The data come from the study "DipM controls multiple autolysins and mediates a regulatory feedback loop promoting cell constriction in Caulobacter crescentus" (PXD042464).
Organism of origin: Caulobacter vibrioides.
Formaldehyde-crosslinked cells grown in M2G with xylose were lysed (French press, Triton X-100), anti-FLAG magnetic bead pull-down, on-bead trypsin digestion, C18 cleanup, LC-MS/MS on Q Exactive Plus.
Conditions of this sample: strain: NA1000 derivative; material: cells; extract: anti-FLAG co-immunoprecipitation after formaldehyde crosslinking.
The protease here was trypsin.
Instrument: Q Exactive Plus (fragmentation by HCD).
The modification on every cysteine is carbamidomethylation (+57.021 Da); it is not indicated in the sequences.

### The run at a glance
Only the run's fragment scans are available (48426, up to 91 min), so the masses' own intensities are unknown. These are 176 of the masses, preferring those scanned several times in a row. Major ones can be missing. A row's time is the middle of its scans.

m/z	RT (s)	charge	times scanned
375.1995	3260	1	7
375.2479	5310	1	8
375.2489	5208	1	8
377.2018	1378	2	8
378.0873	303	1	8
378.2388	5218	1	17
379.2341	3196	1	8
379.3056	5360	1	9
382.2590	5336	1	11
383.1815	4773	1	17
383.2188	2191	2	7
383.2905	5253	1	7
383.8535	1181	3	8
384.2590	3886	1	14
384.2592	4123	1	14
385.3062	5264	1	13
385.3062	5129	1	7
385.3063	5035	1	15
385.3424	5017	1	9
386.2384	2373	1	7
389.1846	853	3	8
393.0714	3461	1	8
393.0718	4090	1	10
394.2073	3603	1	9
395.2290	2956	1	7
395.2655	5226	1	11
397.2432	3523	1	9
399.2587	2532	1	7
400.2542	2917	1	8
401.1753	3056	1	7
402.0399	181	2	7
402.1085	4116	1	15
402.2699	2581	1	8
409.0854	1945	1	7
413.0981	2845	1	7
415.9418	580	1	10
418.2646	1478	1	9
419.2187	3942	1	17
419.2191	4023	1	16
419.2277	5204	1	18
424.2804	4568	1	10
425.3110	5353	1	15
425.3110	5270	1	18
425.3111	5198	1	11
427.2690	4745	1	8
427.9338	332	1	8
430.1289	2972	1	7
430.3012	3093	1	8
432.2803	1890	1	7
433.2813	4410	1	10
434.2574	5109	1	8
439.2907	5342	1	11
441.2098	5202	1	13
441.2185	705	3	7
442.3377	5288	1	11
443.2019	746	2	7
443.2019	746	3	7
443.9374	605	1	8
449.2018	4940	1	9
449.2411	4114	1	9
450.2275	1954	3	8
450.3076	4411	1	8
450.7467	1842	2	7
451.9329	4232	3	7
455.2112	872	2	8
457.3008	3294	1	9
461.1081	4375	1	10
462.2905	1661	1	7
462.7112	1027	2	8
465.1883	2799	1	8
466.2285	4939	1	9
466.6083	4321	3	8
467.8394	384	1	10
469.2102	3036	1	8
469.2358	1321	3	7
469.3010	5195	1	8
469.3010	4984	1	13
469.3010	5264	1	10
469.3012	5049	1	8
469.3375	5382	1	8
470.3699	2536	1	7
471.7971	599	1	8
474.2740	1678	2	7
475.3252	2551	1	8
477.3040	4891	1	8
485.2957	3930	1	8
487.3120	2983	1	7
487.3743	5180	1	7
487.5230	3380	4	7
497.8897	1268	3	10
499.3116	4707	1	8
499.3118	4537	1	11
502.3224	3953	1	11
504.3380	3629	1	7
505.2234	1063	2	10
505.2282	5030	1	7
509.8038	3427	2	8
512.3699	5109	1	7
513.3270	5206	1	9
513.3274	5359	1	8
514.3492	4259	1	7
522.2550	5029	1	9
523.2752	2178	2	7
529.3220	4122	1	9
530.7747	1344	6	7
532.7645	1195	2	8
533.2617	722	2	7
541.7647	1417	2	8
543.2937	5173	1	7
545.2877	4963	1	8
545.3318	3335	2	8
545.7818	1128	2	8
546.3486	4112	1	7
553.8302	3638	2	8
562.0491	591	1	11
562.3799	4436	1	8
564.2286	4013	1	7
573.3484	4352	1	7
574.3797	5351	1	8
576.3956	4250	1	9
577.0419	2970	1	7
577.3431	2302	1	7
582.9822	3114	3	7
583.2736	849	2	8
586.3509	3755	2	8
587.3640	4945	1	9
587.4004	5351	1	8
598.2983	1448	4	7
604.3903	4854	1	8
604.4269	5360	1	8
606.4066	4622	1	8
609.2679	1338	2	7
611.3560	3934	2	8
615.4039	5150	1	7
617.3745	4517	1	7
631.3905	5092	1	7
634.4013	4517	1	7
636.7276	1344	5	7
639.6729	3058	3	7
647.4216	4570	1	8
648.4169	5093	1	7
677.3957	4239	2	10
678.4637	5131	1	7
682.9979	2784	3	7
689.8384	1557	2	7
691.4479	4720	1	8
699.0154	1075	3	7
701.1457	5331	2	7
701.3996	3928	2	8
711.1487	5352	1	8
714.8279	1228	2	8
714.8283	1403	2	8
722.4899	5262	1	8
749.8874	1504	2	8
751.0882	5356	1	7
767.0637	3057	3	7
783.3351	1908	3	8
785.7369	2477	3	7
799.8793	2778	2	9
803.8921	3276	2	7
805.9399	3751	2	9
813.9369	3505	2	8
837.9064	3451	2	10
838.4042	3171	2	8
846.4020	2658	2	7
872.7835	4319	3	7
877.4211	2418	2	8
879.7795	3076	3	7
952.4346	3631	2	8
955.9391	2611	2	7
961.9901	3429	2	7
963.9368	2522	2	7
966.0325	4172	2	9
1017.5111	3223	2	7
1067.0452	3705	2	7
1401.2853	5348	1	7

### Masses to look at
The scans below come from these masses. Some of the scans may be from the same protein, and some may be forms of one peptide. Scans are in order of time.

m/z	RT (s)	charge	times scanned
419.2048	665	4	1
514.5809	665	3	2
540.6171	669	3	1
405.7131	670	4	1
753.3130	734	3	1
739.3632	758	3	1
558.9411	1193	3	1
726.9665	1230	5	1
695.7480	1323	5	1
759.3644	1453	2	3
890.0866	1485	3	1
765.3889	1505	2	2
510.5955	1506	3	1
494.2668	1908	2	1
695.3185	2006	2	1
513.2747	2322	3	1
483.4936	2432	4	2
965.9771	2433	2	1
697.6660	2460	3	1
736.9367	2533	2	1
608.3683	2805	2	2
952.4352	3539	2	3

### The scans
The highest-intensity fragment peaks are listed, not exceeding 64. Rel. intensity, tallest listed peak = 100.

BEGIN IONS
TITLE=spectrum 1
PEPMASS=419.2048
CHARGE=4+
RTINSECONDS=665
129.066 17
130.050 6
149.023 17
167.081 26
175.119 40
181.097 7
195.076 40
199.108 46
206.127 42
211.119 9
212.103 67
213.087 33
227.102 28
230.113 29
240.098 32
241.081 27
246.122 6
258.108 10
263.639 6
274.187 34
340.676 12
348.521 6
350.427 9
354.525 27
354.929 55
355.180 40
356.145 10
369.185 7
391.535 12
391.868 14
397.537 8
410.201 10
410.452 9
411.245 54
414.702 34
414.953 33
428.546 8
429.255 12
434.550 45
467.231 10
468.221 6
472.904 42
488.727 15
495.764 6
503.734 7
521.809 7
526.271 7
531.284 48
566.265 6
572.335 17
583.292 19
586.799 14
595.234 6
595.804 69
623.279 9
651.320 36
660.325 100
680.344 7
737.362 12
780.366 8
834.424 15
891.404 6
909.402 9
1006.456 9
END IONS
Putative peptide: QEPEEARPGPGDHVR - very strong
Interpreted peaks: 660.325 is y12++; 595.804 is y11++; 212.103 is internal-GPG; 354.929 is y13++++; 411.245 is y3+; 531.284 is y10++; 199.108 is internal-EP-CO; 472.904 is y13+++; 206.127 is y3++; 175.119 is y1+; 355.180 is y13++++ isotope; 651.320 is y12-H2O++; 274.187 is y2+; 414.702 is precursor-H2O++++; 414.953 is precursor-NH3++++; 240.098 is b2-H2O+; 230.113 is a2+; 227.102 is internal-EP; 241.081 is b2-NH3+; 354.525 is y10+++; 583.292 is y5+; 834.424 is y8+; 488.727 is b9-H2O++; 586.799 is y11-H2O++; 340.676 is y6++; 737.362 is y7+; 258.108 is b2+; 356.145 is internal-EPE; 623.279 is b12-H2O++; 397.537 is y11+++; 680.344 is y6+; 526.271 is y4+; 369.185 is y7++; 495.764 is y9++; 263.639 is y4++; 595.234 is b5-H2O+; 566.265 is y5-NH3+

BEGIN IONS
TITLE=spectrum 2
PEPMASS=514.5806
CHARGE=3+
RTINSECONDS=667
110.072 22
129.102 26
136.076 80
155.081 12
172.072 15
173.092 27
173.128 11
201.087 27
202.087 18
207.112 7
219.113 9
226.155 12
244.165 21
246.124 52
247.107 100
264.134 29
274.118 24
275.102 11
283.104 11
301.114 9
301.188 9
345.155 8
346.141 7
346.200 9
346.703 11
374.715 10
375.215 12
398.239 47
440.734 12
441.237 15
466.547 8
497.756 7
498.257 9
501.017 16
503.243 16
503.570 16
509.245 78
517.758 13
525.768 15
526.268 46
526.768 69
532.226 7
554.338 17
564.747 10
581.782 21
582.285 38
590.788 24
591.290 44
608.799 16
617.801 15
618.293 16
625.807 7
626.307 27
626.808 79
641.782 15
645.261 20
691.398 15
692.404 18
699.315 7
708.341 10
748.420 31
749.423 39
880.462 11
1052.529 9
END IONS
Putative peptide: QYAEGNMGHRPGPK - very strong
Interpreted peaks: 136.076 is imm. Y; 398.239 is y4+; 748.420 is y7+; 264.134 is a2+; 129.102 is y1-H2O+; 274.118 is b2-H2O+; 110.072 is imm. H; 244.165 is y2+; 581.782 is y11-NH3++; 645.261 is b6-H2O+; 554.338 is y5+; 691.398 is y6+; 525.768 is y10++; 226.155 is y2-H2O+; 275.102 is b2-NH3+; 283.104 is internal-EGN-H2O; 374.715 is y7++; 346.200 is y6++; 301.188 is y3+; 301.114 is internal-EGN; 345.155 is b3-H2O+; 346.141 is b3-NH3+; 625.807 is y12++

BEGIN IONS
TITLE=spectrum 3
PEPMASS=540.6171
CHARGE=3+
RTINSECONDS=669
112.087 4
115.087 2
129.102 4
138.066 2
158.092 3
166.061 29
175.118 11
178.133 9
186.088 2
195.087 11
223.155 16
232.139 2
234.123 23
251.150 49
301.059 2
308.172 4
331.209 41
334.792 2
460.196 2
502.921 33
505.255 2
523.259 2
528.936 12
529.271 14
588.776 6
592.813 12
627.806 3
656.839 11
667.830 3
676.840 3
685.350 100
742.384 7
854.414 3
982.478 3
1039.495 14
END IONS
Putative peptide: LHGQGTAGRGPAADVGR - strong or LHGQGTAGRPGAADVGR - very weak
The peaks leave doubt about the order of one residue pair.
Interpreted peaks, assuming the first: 251.150 is b2+; 331.209 is y3+; 502.921 is y16+++; 223.155 is a2+; 592.813 is y13++; 175.118 is y1+; 656.839 is y14++; 195.087 is internal-HG; 742.384 is y8+; 112.087 is imm. R-NH3; 308.172 is b3+; 158.092 is y1-NH3+; 676.840 is y15-NH3++; 186.088 is internal-GQ; 232.139 is y2+

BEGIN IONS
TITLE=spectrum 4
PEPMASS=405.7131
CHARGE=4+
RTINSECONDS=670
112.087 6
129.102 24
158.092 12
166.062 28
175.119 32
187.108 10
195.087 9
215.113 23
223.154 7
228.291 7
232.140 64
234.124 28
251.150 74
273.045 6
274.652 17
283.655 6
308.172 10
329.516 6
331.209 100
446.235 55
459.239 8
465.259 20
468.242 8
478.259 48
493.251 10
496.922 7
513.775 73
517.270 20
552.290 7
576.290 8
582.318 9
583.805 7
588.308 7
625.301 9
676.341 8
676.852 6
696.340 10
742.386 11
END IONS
The same neutral mass as scan 3, in a different charge state and at about the same time. Recurring here: that scan's b2+, b3+, y1+, y2+, y3+ and y8+.
Putative peptide: LHGQGTAGRGPAADVGR - very strong
Interpreted peaks: 331.209 is y3+; 251.150 is b2+; 513.775 is y11++; 232.140 is y2+; 446.235 is y4+; 478.259 is y10++; 175.119 is y1+; 215.113 is y2-NH3+; 465.259 is a5+; 517.270 is y5+; 158.092 is y1-NH3+; 742.386 is y8+; 308.172 is b3+; 493.251 is b5+; 195.087 is internal-HG; 459.239 is b10-H2O++; 676.341 is y15-H2O++; 468.242 is b10++; 576.290 is b6-H2O+; 552.290 is b12++; 223.154 is a2+; 588.308 is y6+; 583.805 is y13-H2O++; 112.087 is imm. R-NH3

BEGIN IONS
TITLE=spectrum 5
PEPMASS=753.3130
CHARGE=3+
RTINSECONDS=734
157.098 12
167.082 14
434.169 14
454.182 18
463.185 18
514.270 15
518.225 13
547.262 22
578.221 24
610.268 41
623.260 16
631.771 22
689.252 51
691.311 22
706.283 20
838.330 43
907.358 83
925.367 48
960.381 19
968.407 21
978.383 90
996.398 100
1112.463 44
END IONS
Putative peptide: unassigned

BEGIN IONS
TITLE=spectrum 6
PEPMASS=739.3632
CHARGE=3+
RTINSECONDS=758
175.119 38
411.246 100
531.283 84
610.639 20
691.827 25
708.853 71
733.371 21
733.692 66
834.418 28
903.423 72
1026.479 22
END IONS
Relative to scan 1, the neutral mass is about 542.28 Da heavier. The peaks in common include that scan's y1+, y3+, y8+ and y10++.
Putative peptide: SALDRQEPEEARPGPGDHVR - strong
Interpreted peaks: 411.246 is y3+; 531.283 is y10++; 903.423 is b17++; 708.853 is y13++; 733.692 is precursor-NH3+++; 175.119 is y1+; 834.418 is y8+; 1026.479 is b9+

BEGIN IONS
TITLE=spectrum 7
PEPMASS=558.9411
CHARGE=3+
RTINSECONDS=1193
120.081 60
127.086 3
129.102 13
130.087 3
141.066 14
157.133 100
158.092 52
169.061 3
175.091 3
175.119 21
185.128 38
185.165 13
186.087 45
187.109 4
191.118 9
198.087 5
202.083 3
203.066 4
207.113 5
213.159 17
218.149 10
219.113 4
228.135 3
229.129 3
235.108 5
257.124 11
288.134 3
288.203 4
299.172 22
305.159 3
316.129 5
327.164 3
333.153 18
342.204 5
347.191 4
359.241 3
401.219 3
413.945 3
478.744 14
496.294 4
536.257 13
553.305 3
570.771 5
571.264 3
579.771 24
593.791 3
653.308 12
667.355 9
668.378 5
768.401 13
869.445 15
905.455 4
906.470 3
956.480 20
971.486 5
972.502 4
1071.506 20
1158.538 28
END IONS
Putative peptide: AINAFSN(deam)STTNSYKR - very strong
Interpreted peaks: 157.133 is a2+; 120.081 is imm. F; 158.092 is y1-NH3+; 186.087 is internal-NA; 185.128 is b2+; 1158.538 is y10+; 579.771 is y10++; 299.172 is b3+; 175.119 is y1+; 1071.506 is y9+; 956.480 is y8+; 869.445 is y7+; 478.744 is y8++; 536.257 is y9++; 768.401 is y6+; 653.308 is y11++; 667.355 is y5+; 191.118 is internal-AF-CO; 570.771 is y10-H2O++; 235.108 is internal-FS; 207.113 is internal-FS-CO; 219.113 is internal-AF; 203.066 is internal-SN(deam); 228.135 is internal-IN; 553.305 is y4+; 571.264 is y10-NH3++; 202.083 is internal-NS

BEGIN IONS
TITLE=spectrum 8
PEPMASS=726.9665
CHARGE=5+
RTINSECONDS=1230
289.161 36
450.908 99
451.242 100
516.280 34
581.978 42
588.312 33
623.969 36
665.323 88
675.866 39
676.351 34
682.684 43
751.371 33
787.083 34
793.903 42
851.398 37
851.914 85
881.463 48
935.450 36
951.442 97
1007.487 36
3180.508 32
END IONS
Putative peptide: RFHRPLRGSGADVPASGPADSGLGLAHPGHAGAGDGGR - strong
Interpreted peaks: 451.242 is b12+++ isotope; 450.908 is b12+++; 951.442 is y11+; 665.323 is y15++; 881.463 is b17++; 793.903 is y18++; 675.866 is b12++; 851.398 is y19++; 623.969 is y21+++; 1007.487 is y23++; 935.450 is y21++; 289.161 is y3+; 787.083 is b24+++; 516.280 is b14+++

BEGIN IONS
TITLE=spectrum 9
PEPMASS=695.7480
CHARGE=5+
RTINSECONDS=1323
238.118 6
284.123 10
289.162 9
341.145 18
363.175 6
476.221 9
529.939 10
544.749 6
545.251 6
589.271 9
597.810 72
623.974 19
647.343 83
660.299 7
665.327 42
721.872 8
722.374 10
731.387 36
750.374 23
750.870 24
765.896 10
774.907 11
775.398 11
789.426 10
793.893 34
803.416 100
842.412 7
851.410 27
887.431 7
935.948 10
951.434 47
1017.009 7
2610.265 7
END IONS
Against scan 8, this peptide measures about 156.09 Da lighter. The peaks in common include scan 8's y3+, y11+, y15++, y18++, y19++ and y21+++. Shifted by that mass, divided by the ion's charge: scan 8's b12++ to 597.810 (b11++ here), b17++ to 803.416 (b16++ here).
Putative peptide: FHRPLRGSGADVPASGPADSGLGLAHPGHAGAGDGGR - strong
Interpreted peaks: 803.416 is b16++; 647.343 is b12++; 597.810 is b11++; 951.434 is y11+; 665.327 is y15++; 731.387 is b14++; 793.893 is y18++; 851.410 is y19++; 750.870 is y17++ isotope; 750.374 is y17++; 623.974 is y21+++; 341.145 is internal-GPAD; 774.907 is b15++; 284.123 is internal-PAD; 765.896 is b15-H2O++; 722.374 is b14-H2O++; 476.221 is y11++; 589.271 is y7+; 289.162 is y3+; 721.872 is y16++; 1017.009 is b21++; 842.412 is y19-H2O++; 660.299 is y8+; 545.251 is y12++ isotope; 363.175 is internal-AHPG; 544.749 is y12++

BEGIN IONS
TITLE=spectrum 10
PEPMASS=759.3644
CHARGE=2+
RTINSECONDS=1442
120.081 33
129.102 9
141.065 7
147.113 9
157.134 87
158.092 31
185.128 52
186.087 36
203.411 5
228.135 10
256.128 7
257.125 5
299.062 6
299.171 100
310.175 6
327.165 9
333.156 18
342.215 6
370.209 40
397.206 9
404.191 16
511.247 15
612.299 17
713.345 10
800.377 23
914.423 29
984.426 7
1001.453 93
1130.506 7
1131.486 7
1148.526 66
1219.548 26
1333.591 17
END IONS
Relative to scan 7, this peptide measures about 157.09 Da lighter. Shared peaks include scan 7's b2+ and b3+. Shifted by that mass: that scan's y9+ to 914.423 (y8+ here), y10+ to 1001.453 (y9+ here).
Putative peptide: AINAFSNSTTNSYK - very strong
Interpreted peaks: 299.171 is b3+; 1001.453 is y9+; 157.134 is a2+; 1148.526 is y10+; 185.128 is b2+; 370.209 is b4+; 186.087 is internal-NA; 120.081 is imm. F; 158.092 is internal-NA-CO; 914.423 is y8+; 1219.548 is y11+; 800.377 is y7+; 333.156 is internal-NAF; 1333.591 is y12+; 612.299 is y5+; 511.247 is y4+; 228.135 is internal-IN; 713.345 is y6+; 129.102 is y1-H2O+; 397.206 is y3+; 147.113 is y1+; 1130.506 is y10-H2O+; 984.426 is y9-NH3+; 1131.486 is y10-NH3+; 310.175 is y2+; 342.215 is a4+

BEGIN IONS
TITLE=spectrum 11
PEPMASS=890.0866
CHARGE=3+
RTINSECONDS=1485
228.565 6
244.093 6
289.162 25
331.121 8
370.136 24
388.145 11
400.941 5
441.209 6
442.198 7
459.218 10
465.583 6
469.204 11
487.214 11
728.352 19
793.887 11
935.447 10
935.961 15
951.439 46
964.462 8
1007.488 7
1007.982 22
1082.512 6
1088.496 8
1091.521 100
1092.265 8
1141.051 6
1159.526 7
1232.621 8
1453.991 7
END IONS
Relative to scan 9, this peptide measures about 806.47 Da lighter. Recurring here: scan 9's y3+, y11+ and y18++.
Putative peptide: GSGADVPASGPADSGLGLAHPGHAGAGDGGR - strong
Interpreted peaks: 1091.521 is y25++; 951.439 is y11+; 289.162 is y3+; 370.136 is b5-H2O+; 388.145 is b5+; 487.214 is b6+; 469.204 is b6-H2O+; 793.887 is y18++; 935.447 is y21++; 459.218 is a6+; 331.121 is internal-SGAD; 1088.496 is y12+; 1007.488 is y23++; 1159.526 is y13+; 1082.512 is y25-H2O++; 1141.051 is y26++; 244.093 is internal-GAD

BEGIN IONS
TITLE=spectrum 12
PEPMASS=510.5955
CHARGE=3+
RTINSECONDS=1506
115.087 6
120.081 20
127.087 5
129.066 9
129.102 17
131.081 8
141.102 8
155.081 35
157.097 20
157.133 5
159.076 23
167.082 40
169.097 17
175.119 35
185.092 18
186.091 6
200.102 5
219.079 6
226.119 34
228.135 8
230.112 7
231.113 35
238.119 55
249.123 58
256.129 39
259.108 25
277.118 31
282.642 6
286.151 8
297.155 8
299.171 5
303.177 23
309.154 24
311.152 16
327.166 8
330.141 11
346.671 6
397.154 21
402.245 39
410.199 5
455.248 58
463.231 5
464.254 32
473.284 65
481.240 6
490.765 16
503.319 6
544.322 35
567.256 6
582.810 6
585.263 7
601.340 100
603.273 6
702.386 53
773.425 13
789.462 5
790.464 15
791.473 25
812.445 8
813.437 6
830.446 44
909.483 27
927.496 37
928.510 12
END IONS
Putative peptide: EFAPSAPGATGAAVQR - very strong
Interpreted peaks: 601.340 is y6+; 473.284 is y4+; 249.123 is a2+; 455.248 is y10-H2O++; 238.119 is internal-APS-H2O; 702.386 is y7+; 830.446 is y9+; 167.082 is internal-PS-H2O; 256.129 is internal-APS; 402.245 is y3+; 927.496 is y10+; 175.119 is y1+; 155.081 is internal-PG; 544.322 is y5+; 226.119 is internal-APG; 464.254 is y10++; 277.118 is b2+; 909.483 is y10-H2O+; 259.108 is b2-H2O+; 159.076 is internal-SA; 303.177 is y2+; 120.081 is imm. F; 157.097 is internal-PS-CO; 185.092 is internal-PS; 169.097 is internal-AP; 490.765 is y11-H2O++; 773.425 is y8+; 330.141 is b3-H2O+; 129.066 is internal-GA; 228.135 is internal-VQ; 141.102 is internal-AP-CO; 327.166 is internal-APSA; 297.155 is internal-APGA; 131.081 is internal-SA-CO; 286.151 is y2-NH3+; 585.263 is b6-H2O+; 230.112 is internal-GAT; 582.810 is y13-H2O++; 603.273 is b6+; 481.240 is internal-PSAPGA; 410.199 is internal-PSAPG; 200.102 is internal-GAA; 299.171 is internal-AVQ; 127.087 is internal-PG-CO

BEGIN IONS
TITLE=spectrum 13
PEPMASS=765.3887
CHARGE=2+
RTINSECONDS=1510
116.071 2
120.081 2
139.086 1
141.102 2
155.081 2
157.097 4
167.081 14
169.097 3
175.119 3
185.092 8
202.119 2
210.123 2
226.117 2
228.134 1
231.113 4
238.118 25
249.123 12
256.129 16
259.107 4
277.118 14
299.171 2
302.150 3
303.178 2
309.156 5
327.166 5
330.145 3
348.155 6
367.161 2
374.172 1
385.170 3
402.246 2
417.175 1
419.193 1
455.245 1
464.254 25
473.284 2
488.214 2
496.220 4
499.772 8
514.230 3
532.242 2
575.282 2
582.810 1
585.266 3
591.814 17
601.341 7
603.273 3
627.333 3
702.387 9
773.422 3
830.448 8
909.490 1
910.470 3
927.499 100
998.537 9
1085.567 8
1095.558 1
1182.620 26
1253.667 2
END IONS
The same neutral mass as scan 12, at another charge and at about the same time. Recurring here: scan 12's y3+, y4+, y6+, y7+, y8+, y9+, y10+ and y10++.
Putative peptide: EFAPSAPGATGAAVQR - very strong
Interpreted peaks: 927.499 is y10+; 1182.620 is y13+; 464.254 is y10++; 238.118 is internal-APS-H2O; 591.814 is y13++; 256.129 is internal-APS; 167.081 is internal-PS-H2O; 277.118 is b2+; 249.123 is a2+; 998.537 is y11+; 702.387 is y7+; 185.092 is internal-PS; 499.772 is y11++; 1085.567 is y12+; 830.448 is y9+; 601.341 is y6+; 348.155 is b3+; 327.166 is internal-APSA; 259.107 is b2-H2O+; 157.097 is internal-PS-CO; 627.333 is y14++; 585.266 is b6-H2O+; 514.230 is b5-H2O+; 175.119 is y1+; 330.145 is b3-H2O+; 603.273 is b6+; 169.097 is internal-AP; 910.470 is y10-NH3+; 773.422 is y8+; 226.117 is internal-APG; 473.284 is y4+; 1253.667 is y14+; 141.102 is internal-AP-CO; 303.178 is y2+; 299.171 is internal-AVQ; 120.081 is imm. F; 155.081 is internal-PG; 575.282 is a6+; 532.242 is b5+; 402.246 is y3+; 455.245 is y10-H2O++; 909.490 is y10-H2O+; 228.134 is internal-VQ; 582.810 is y13-H2O++

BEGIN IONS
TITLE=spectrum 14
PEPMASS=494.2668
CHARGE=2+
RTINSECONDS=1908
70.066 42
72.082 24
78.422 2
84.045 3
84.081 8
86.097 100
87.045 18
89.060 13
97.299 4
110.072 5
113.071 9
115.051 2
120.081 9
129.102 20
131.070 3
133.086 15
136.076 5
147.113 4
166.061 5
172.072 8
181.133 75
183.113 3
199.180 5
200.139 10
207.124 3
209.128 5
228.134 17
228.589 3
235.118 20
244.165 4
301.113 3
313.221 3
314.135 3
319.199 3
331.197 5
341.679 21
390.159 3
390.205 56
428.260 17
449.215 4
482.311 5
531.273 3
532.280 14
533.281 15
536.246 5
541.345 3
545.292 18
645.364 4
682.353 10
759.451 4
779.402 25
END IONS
Putative peptide: unknown

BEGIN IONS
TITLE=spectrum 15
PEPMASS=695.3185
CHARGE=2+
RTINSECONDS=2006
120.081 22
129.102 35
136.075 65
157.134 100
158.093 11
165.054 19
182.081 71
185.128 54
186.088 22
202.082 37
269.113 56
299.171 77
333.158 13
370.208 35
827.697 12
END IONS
Against scan 10, this peptide measures about 128.09 Da lighter. Shared peaks include scan 10's b2+, b3+ and b4+. Moved by the same mass: that scan's y2+ to 182.081 (y1+ here), y3+ to 269.113 (y2+ here).
Putative peptide: AINAFSNSTTNSY - strong
Interpreted peaks: 157.134 is a2+; 299.171 is b3+; 182.081 is y1+; 136.075 is imm. Y; 269.113 is y2+; 185.128 is b2+; 202.082 is internal-SN; 370.208 is b4+; 120.081 is imm. F; 186.088 is internal-NA; 333.158 is internal-NAF; 158.093 is internal-NA-CO

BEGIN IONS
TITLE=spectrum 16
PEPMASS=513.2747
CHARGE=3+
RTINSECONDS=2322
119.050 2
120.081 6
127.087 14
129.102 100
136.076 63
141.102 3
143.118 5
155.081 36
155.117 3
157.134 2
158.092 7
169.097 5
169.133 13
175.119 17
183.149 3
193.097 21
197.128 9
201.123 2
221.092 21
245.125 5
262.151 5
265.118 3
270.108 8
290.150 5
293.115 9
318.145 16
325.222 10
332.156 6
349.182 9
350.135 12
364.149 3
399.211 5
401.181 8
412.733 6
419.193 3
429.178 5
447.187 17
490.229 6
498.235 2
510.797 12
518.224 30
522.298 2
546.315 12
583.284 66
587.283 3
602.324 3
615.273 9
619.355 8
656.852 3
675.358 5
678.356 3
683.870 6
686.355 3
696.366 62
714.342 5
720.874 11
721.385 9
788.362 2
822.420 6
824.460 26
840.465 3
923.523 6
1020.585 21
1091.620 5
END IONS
Putative peptide: PGYEAPVKLAYSSR - strong
Interpreted peaks: 583.284 is y5+; 136.076 is imm. Y; 696.366 is y6+; 155.081 is b2+; 518.224 is b5+; 824.460 is y7+; 193.097 is internal-GY-CO; 221.092 is internal-GY; 1020.585 is y9+; 447.187 is b4+; 175.119 is y1+; 318.145 is b3+; 127.087 is a2+; 169.133 is internal-PV-CO; 350.135 is internal-GYE; 510.797 is y9++; 546.315 is y10++; 720.874 is y13++; 325.222 is internal-PVK; 197.128 is internal-PV; 293.115 is internal-YE; 349.182 is y3+; 615.273 is b6+; 158.092 is y1-NH3+; 412.733 is y7++; 490.229 is a5+; 332.156 is y3-NH3+; 923.523 is y8+; 169.097 is internal-AP; 714.342 is b7+; 262.151 is y2+; 1091.620 is y10+; 290.150 is a3+; 245.125 is y2-NH3+; 429.178 is b4-H2O+; 678.356 is y6-H2O+; 265.118 is internal-YE-CO; 419.193 is a4+; 602.324 is y11-NH3++; 364.149 is internal-YEA; 587.283 is a6+; 141.102 is internal-AP-CO; 686.355 is a7+

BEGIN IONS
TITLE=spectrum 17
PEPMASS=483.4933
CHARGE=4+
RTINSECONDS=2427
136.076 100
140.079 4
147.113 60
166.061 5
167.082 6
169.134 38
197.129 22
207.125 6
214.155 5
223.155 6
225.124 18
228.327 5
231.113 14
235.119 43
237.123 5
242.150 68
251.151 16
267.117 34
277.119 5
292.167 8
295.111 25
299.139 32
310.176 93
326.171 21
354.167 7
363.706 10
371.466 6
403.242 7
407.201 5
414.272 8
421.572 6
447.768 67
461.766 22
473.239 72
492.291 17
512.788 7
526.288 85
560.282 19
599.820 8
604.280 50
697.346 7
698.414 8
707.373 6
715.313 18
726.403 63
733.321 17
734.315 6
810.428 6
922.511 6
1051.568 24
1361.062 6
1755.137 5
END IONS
Putative peptide: LQLHPHPVEFEMYYK - very strong
Interpreted peaks: 136.076 is imm. Y; 310.176 is y2+; 526.288 is b9++; 473.239 is y3+; 242.150 is b2+; 726.403 is b6+; 147.113 is y1+; 604.280 is y4+; 235.119 is internal-HP; 169.134 is internal-PV-CO; 267.117 is internal-MY-CO; 295.111 is internal-MY; 1051.568 is b9+; 197.129 is internal-PV; 461.766 is b8++; 326.171 is internal-PVE; 560.282 is internal-PHPVE; 225.124 is b2-NH3+; 715.313 is y5-H2O+; 492.291 is b4+; 733.321 is y5+; 251.151 is internal-LH; 363.706 is b6++; 698.414 is a6+; 292.167 is y2-H2O+; 599.820 is b10++; 207.125 is internal-HP-CO; 223.155 is internal-LH-CO; 277.119 is internal-EF; 214.155 is a2+; 237.123 is y3++

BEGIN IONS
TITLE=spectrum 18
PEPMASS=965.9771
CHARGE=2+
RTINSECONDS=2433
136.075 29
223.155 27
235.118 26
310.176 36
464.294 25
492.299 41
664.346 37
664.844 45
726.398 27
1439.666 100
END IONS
The same neutral mass as scan 17, in a different charge state and at about the same time. Shared peaks include that scan's b4+, b6+ and y2+.
Putative peptide: LQLHPHPVEFEMYYK - strong
Interpreted peaks: 1439.666 is y11+; 664.844 is b11++ isotope; 492.299 is b4+; 664.346 is b11++; 310.176 is y2+; 136.075 is imm. Y; 726.398 is b6+; 235.118 is internal-HP; 464.294 is a4+

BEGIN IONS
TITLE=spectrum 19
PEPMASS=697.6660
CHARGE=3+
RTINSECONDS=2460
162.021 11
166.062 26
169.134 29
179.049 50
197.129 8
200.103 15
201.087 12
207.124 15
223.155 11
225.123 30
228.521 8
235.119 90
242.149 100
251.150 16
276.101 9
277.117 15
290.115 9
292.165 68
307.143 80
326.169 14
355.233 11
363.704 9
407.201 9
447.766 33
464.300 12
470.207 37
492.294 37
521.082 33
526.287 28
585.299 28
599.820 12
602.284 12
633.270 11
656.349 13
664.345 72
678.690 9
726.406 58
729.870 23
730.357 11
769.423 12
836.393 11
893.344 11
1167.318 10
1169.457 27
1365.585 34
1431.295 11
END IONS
Relative to scan 17, this peptide measures about 160.03 Da heavier. The peaks in common include that scan's b2+, b4+, b6+, b6++, b9++ and b10++. Moved by the same mass: that scan's y1+ to 307.143 (y2+ here), y2+ to 470.207 (y3+ here), y3+ to 633.270 (y4+ here), y5+ to 893.344 (y6+ here).
Putative peptide: LQLHPHPVEFEMYYKC - very strong
Interpreted peaks: 242.149 is b2+; 235.119 is internal-HP; 307.143 is y2+; 664.345 is b11++; 292.165 is internal-YK; 726.406 is b6+; 179.049 is y1+; 492.294 is b4+; 470.207 is y3+; 1365.585 is y10+; 225.123 is b2-NH3+; 169.134 is internal-PV-CO; 526.287 is b9++; 1169.457 is y8+; 729.870 is b12++; 251.150 is internal-LH; 207.124 is internal-HP-CO; 277.117 is internal-EF; 326.169 is internal-PVE; 599.820 is b10++; 464.300 is a4+; 602.284 is internal-PVEFE; 893.344 is y6+; 355.233 is b3+; 633.270 is y4+; 223.155 is internal-LH-CO; 363.704 is b6++; 290.115 is y2-NH3+; 197.129 is internal-PV

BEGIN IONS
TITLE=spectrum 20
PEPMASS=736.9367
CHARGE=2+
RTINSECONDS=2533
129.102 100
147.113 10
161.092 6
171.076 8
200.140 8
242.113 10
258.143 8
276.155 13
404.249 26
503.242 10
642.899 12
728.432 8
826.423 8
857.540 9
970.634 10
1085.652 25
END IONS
Putative peptide: STAKDILNLIKEK - very strong
Interpreted peaks: 129.102 is y1-H2O+; 404.249 is y3+; 1085.652 is y9+; 276.155 is y2+; 642.899 is y11++; 970.634 is y8+; 503.242 is b5+; 242.113 is b3-H2O+; 147.113 is y1+; 857.540 is y7+; 258.143 is y2-H2O+; 728.432 is precursor-NH3++; 826.423 is b8-NH3+; 171.076 is b2-H2O+; 200.140 is internal-AK; 161.092 is a2+

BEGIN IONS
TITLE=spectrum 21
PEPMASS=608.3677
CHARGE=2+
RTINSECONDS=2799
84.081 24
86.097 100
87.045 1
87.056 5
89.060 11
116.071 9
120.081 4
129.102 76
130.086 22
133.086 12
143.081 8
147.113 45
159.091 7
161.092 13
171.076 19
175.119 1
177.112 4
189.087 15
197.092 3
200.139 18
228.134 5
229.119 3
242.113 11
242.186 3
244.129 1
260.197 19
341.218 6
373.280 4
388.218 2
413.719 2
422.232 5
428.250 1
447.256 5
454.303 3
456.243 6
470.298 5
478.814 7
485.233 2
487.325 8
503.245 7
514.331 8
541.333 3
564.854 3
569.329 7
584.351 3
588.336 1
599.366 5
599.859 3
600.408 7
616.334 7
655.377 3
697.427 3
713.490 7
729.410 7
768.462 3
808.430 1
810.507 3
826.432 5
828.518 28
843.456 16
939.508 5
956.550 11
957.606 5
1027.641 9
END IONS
Relative to scan 20, the neutral mass is about 257.14 Da lighter. Shared peaks include that scan's b5+ and y1+. Shifted by that mass, divided by the ion's charge: that scan's y7+ to 600.408 (y5+ here), y8+ to 713.490 (y6+ here), y9+ to 828.518 (y7+ here), y11++ to 514.331 (y9++ here).
Putative peptide: STAKDILNLIK - very strong
Interpreted peaks: 86.097 is imm. L/I; 129.102 is y1-H2O+; 147.113 is y1+; 828.518 is y7+; 84.081 is imm. K-NH3; 130.086 is y1-NH3+; 260.197 is y2+; 171.076 is b2-H2O+; 200.139 is internal-AK; 843.456 is b8+; 189.087 is b2+; 161.092 is a2+; 956.550 is b9+; 242.113 is b3-H2O+; 1027.641 is y9+; 487.325 is y4+; 514.331 is y9++; 478.814 is y8++; 729.410 is b7+; 616.334 is b6+; 600.408 is y5+; 713.490 is y6+; 503.245 is b5+; 341.218 is internal-ILN; 456.243 is internal-DILN; 228.134 is internal-LN; 87.056 is imm. N; 422.232 is b8++; 599.366 is precursor-H2O++; 470.298 is y4-NH3+; 939.508 is b9-NH3+; 826.432 is b8-NH3+; 373.280 is y3+; 564.854 is y10++; 599.859 is precursor-NH3++; 454.303 is internal-ILNL; 242.186 is y2-H2O+; 810.507 is y7-H2O+; 229.119 is internal-DI; 413.719 is b8-NH3++; 485.233 is b5-H2O+; 388.218 is b4+; 428.250 is internal-AKDI; 244.129 is internal-KD; 588.336 is a6+

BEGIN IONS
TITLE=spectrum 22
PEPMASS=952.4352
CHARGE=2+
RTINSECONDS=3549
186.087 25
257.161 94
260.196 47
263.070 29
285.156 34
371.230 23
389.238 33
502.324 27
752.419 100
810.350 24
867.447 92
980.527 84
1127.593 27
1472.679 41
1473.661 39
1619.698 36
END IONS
Putative peptide: AGGVM(ox)DDDFIDSYIELK - very strong
Interpreted peaks: 752.419 is y6+; 257.161 is a4+; 867.447 is y7+; 980.527 is y8+; 260.196 is y2+; 1472.679 is y12+; 1619.698 is y13+; 285.156 is b4+; 389.238 is y3+; 263.070 is internal-M(ox)D; 502.324 is y4+; 1127.593 is y9+; 186.087 is b3+; 810.350 is y13++; 371.230 is y3-H2O+

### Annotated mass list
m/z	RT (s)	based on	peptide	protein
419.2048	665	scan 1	QEPEEARPGPGDHVR	hfsA
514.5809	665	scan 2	QYAEGNMGHRPGPK	glnA
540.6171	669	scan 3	LHGQGTAGRGPAADVGR	hfsA
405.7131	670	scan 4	LHGQGTAGRGPAADVGR	hfsA
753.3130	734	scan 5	no label	-
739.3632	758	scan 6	SALDRQEPEEARPGPGDHVR	hfsA
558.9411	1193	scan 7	AINAFSN(deam)STTNSYKR	glnA
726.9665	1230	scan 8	RFHRPLRGSGADVPASGPADSGLGLAHPGHAGAGDGGR	hfsA
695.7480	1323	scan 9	FHRPLRGSGADVPASGPADSGLGLAHPGHAGAGDGGR	hfsA
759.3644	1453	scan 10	AINAFSNSTTNSYK	glnA
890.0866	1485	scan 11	GSGADVPASGPADSGLGLAHPGHAGAGDGGR	hfsA
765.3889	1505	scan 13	EFAPSAPGATGAAVQR	hfsA
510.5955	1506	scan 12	EFAPSAPGATGAAVQR	hfsA
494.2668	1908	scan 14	no label	-
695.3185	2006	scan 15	AINAFSNSTTNSY	glnA
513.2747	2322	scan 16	PGYEAPVKLAYSSR	glnA
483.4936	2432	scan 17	LQLHPHPVEFEMYYK	glnA
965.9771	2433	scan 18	LQLHPHPVEFEMYYK	glnA
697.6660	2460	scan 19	LQLHPHPVEFEMYYKC	glnA
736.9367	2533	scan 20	STAKDILNLIKEK	glnA
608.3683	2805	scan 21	STAKDILNLIK	glnA
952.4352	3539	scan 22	AGGVM(ox)DDDFIDSYIELK	glnA

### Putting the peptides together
- Scans 1, 3, 4, 6, 8, 9, 11, 12 and 13: 7 peptides of Holdfast synthesis protein HfsA (hfsA, A0A0H3CCB5). These scans cover residues 383-398, 413-429 and 442-499 of its 512 residues.
- Scans 2, 7, 10, 15, 16, 17, 18, 19, 20, 21 and 22: 10 peptides of Glutamine synthetase (glnA, A0A0H3C9D7). These scans cover residues 2-14, 165-178, 308-322, 325-338, 431-447 and 454-469 of its 469 residues.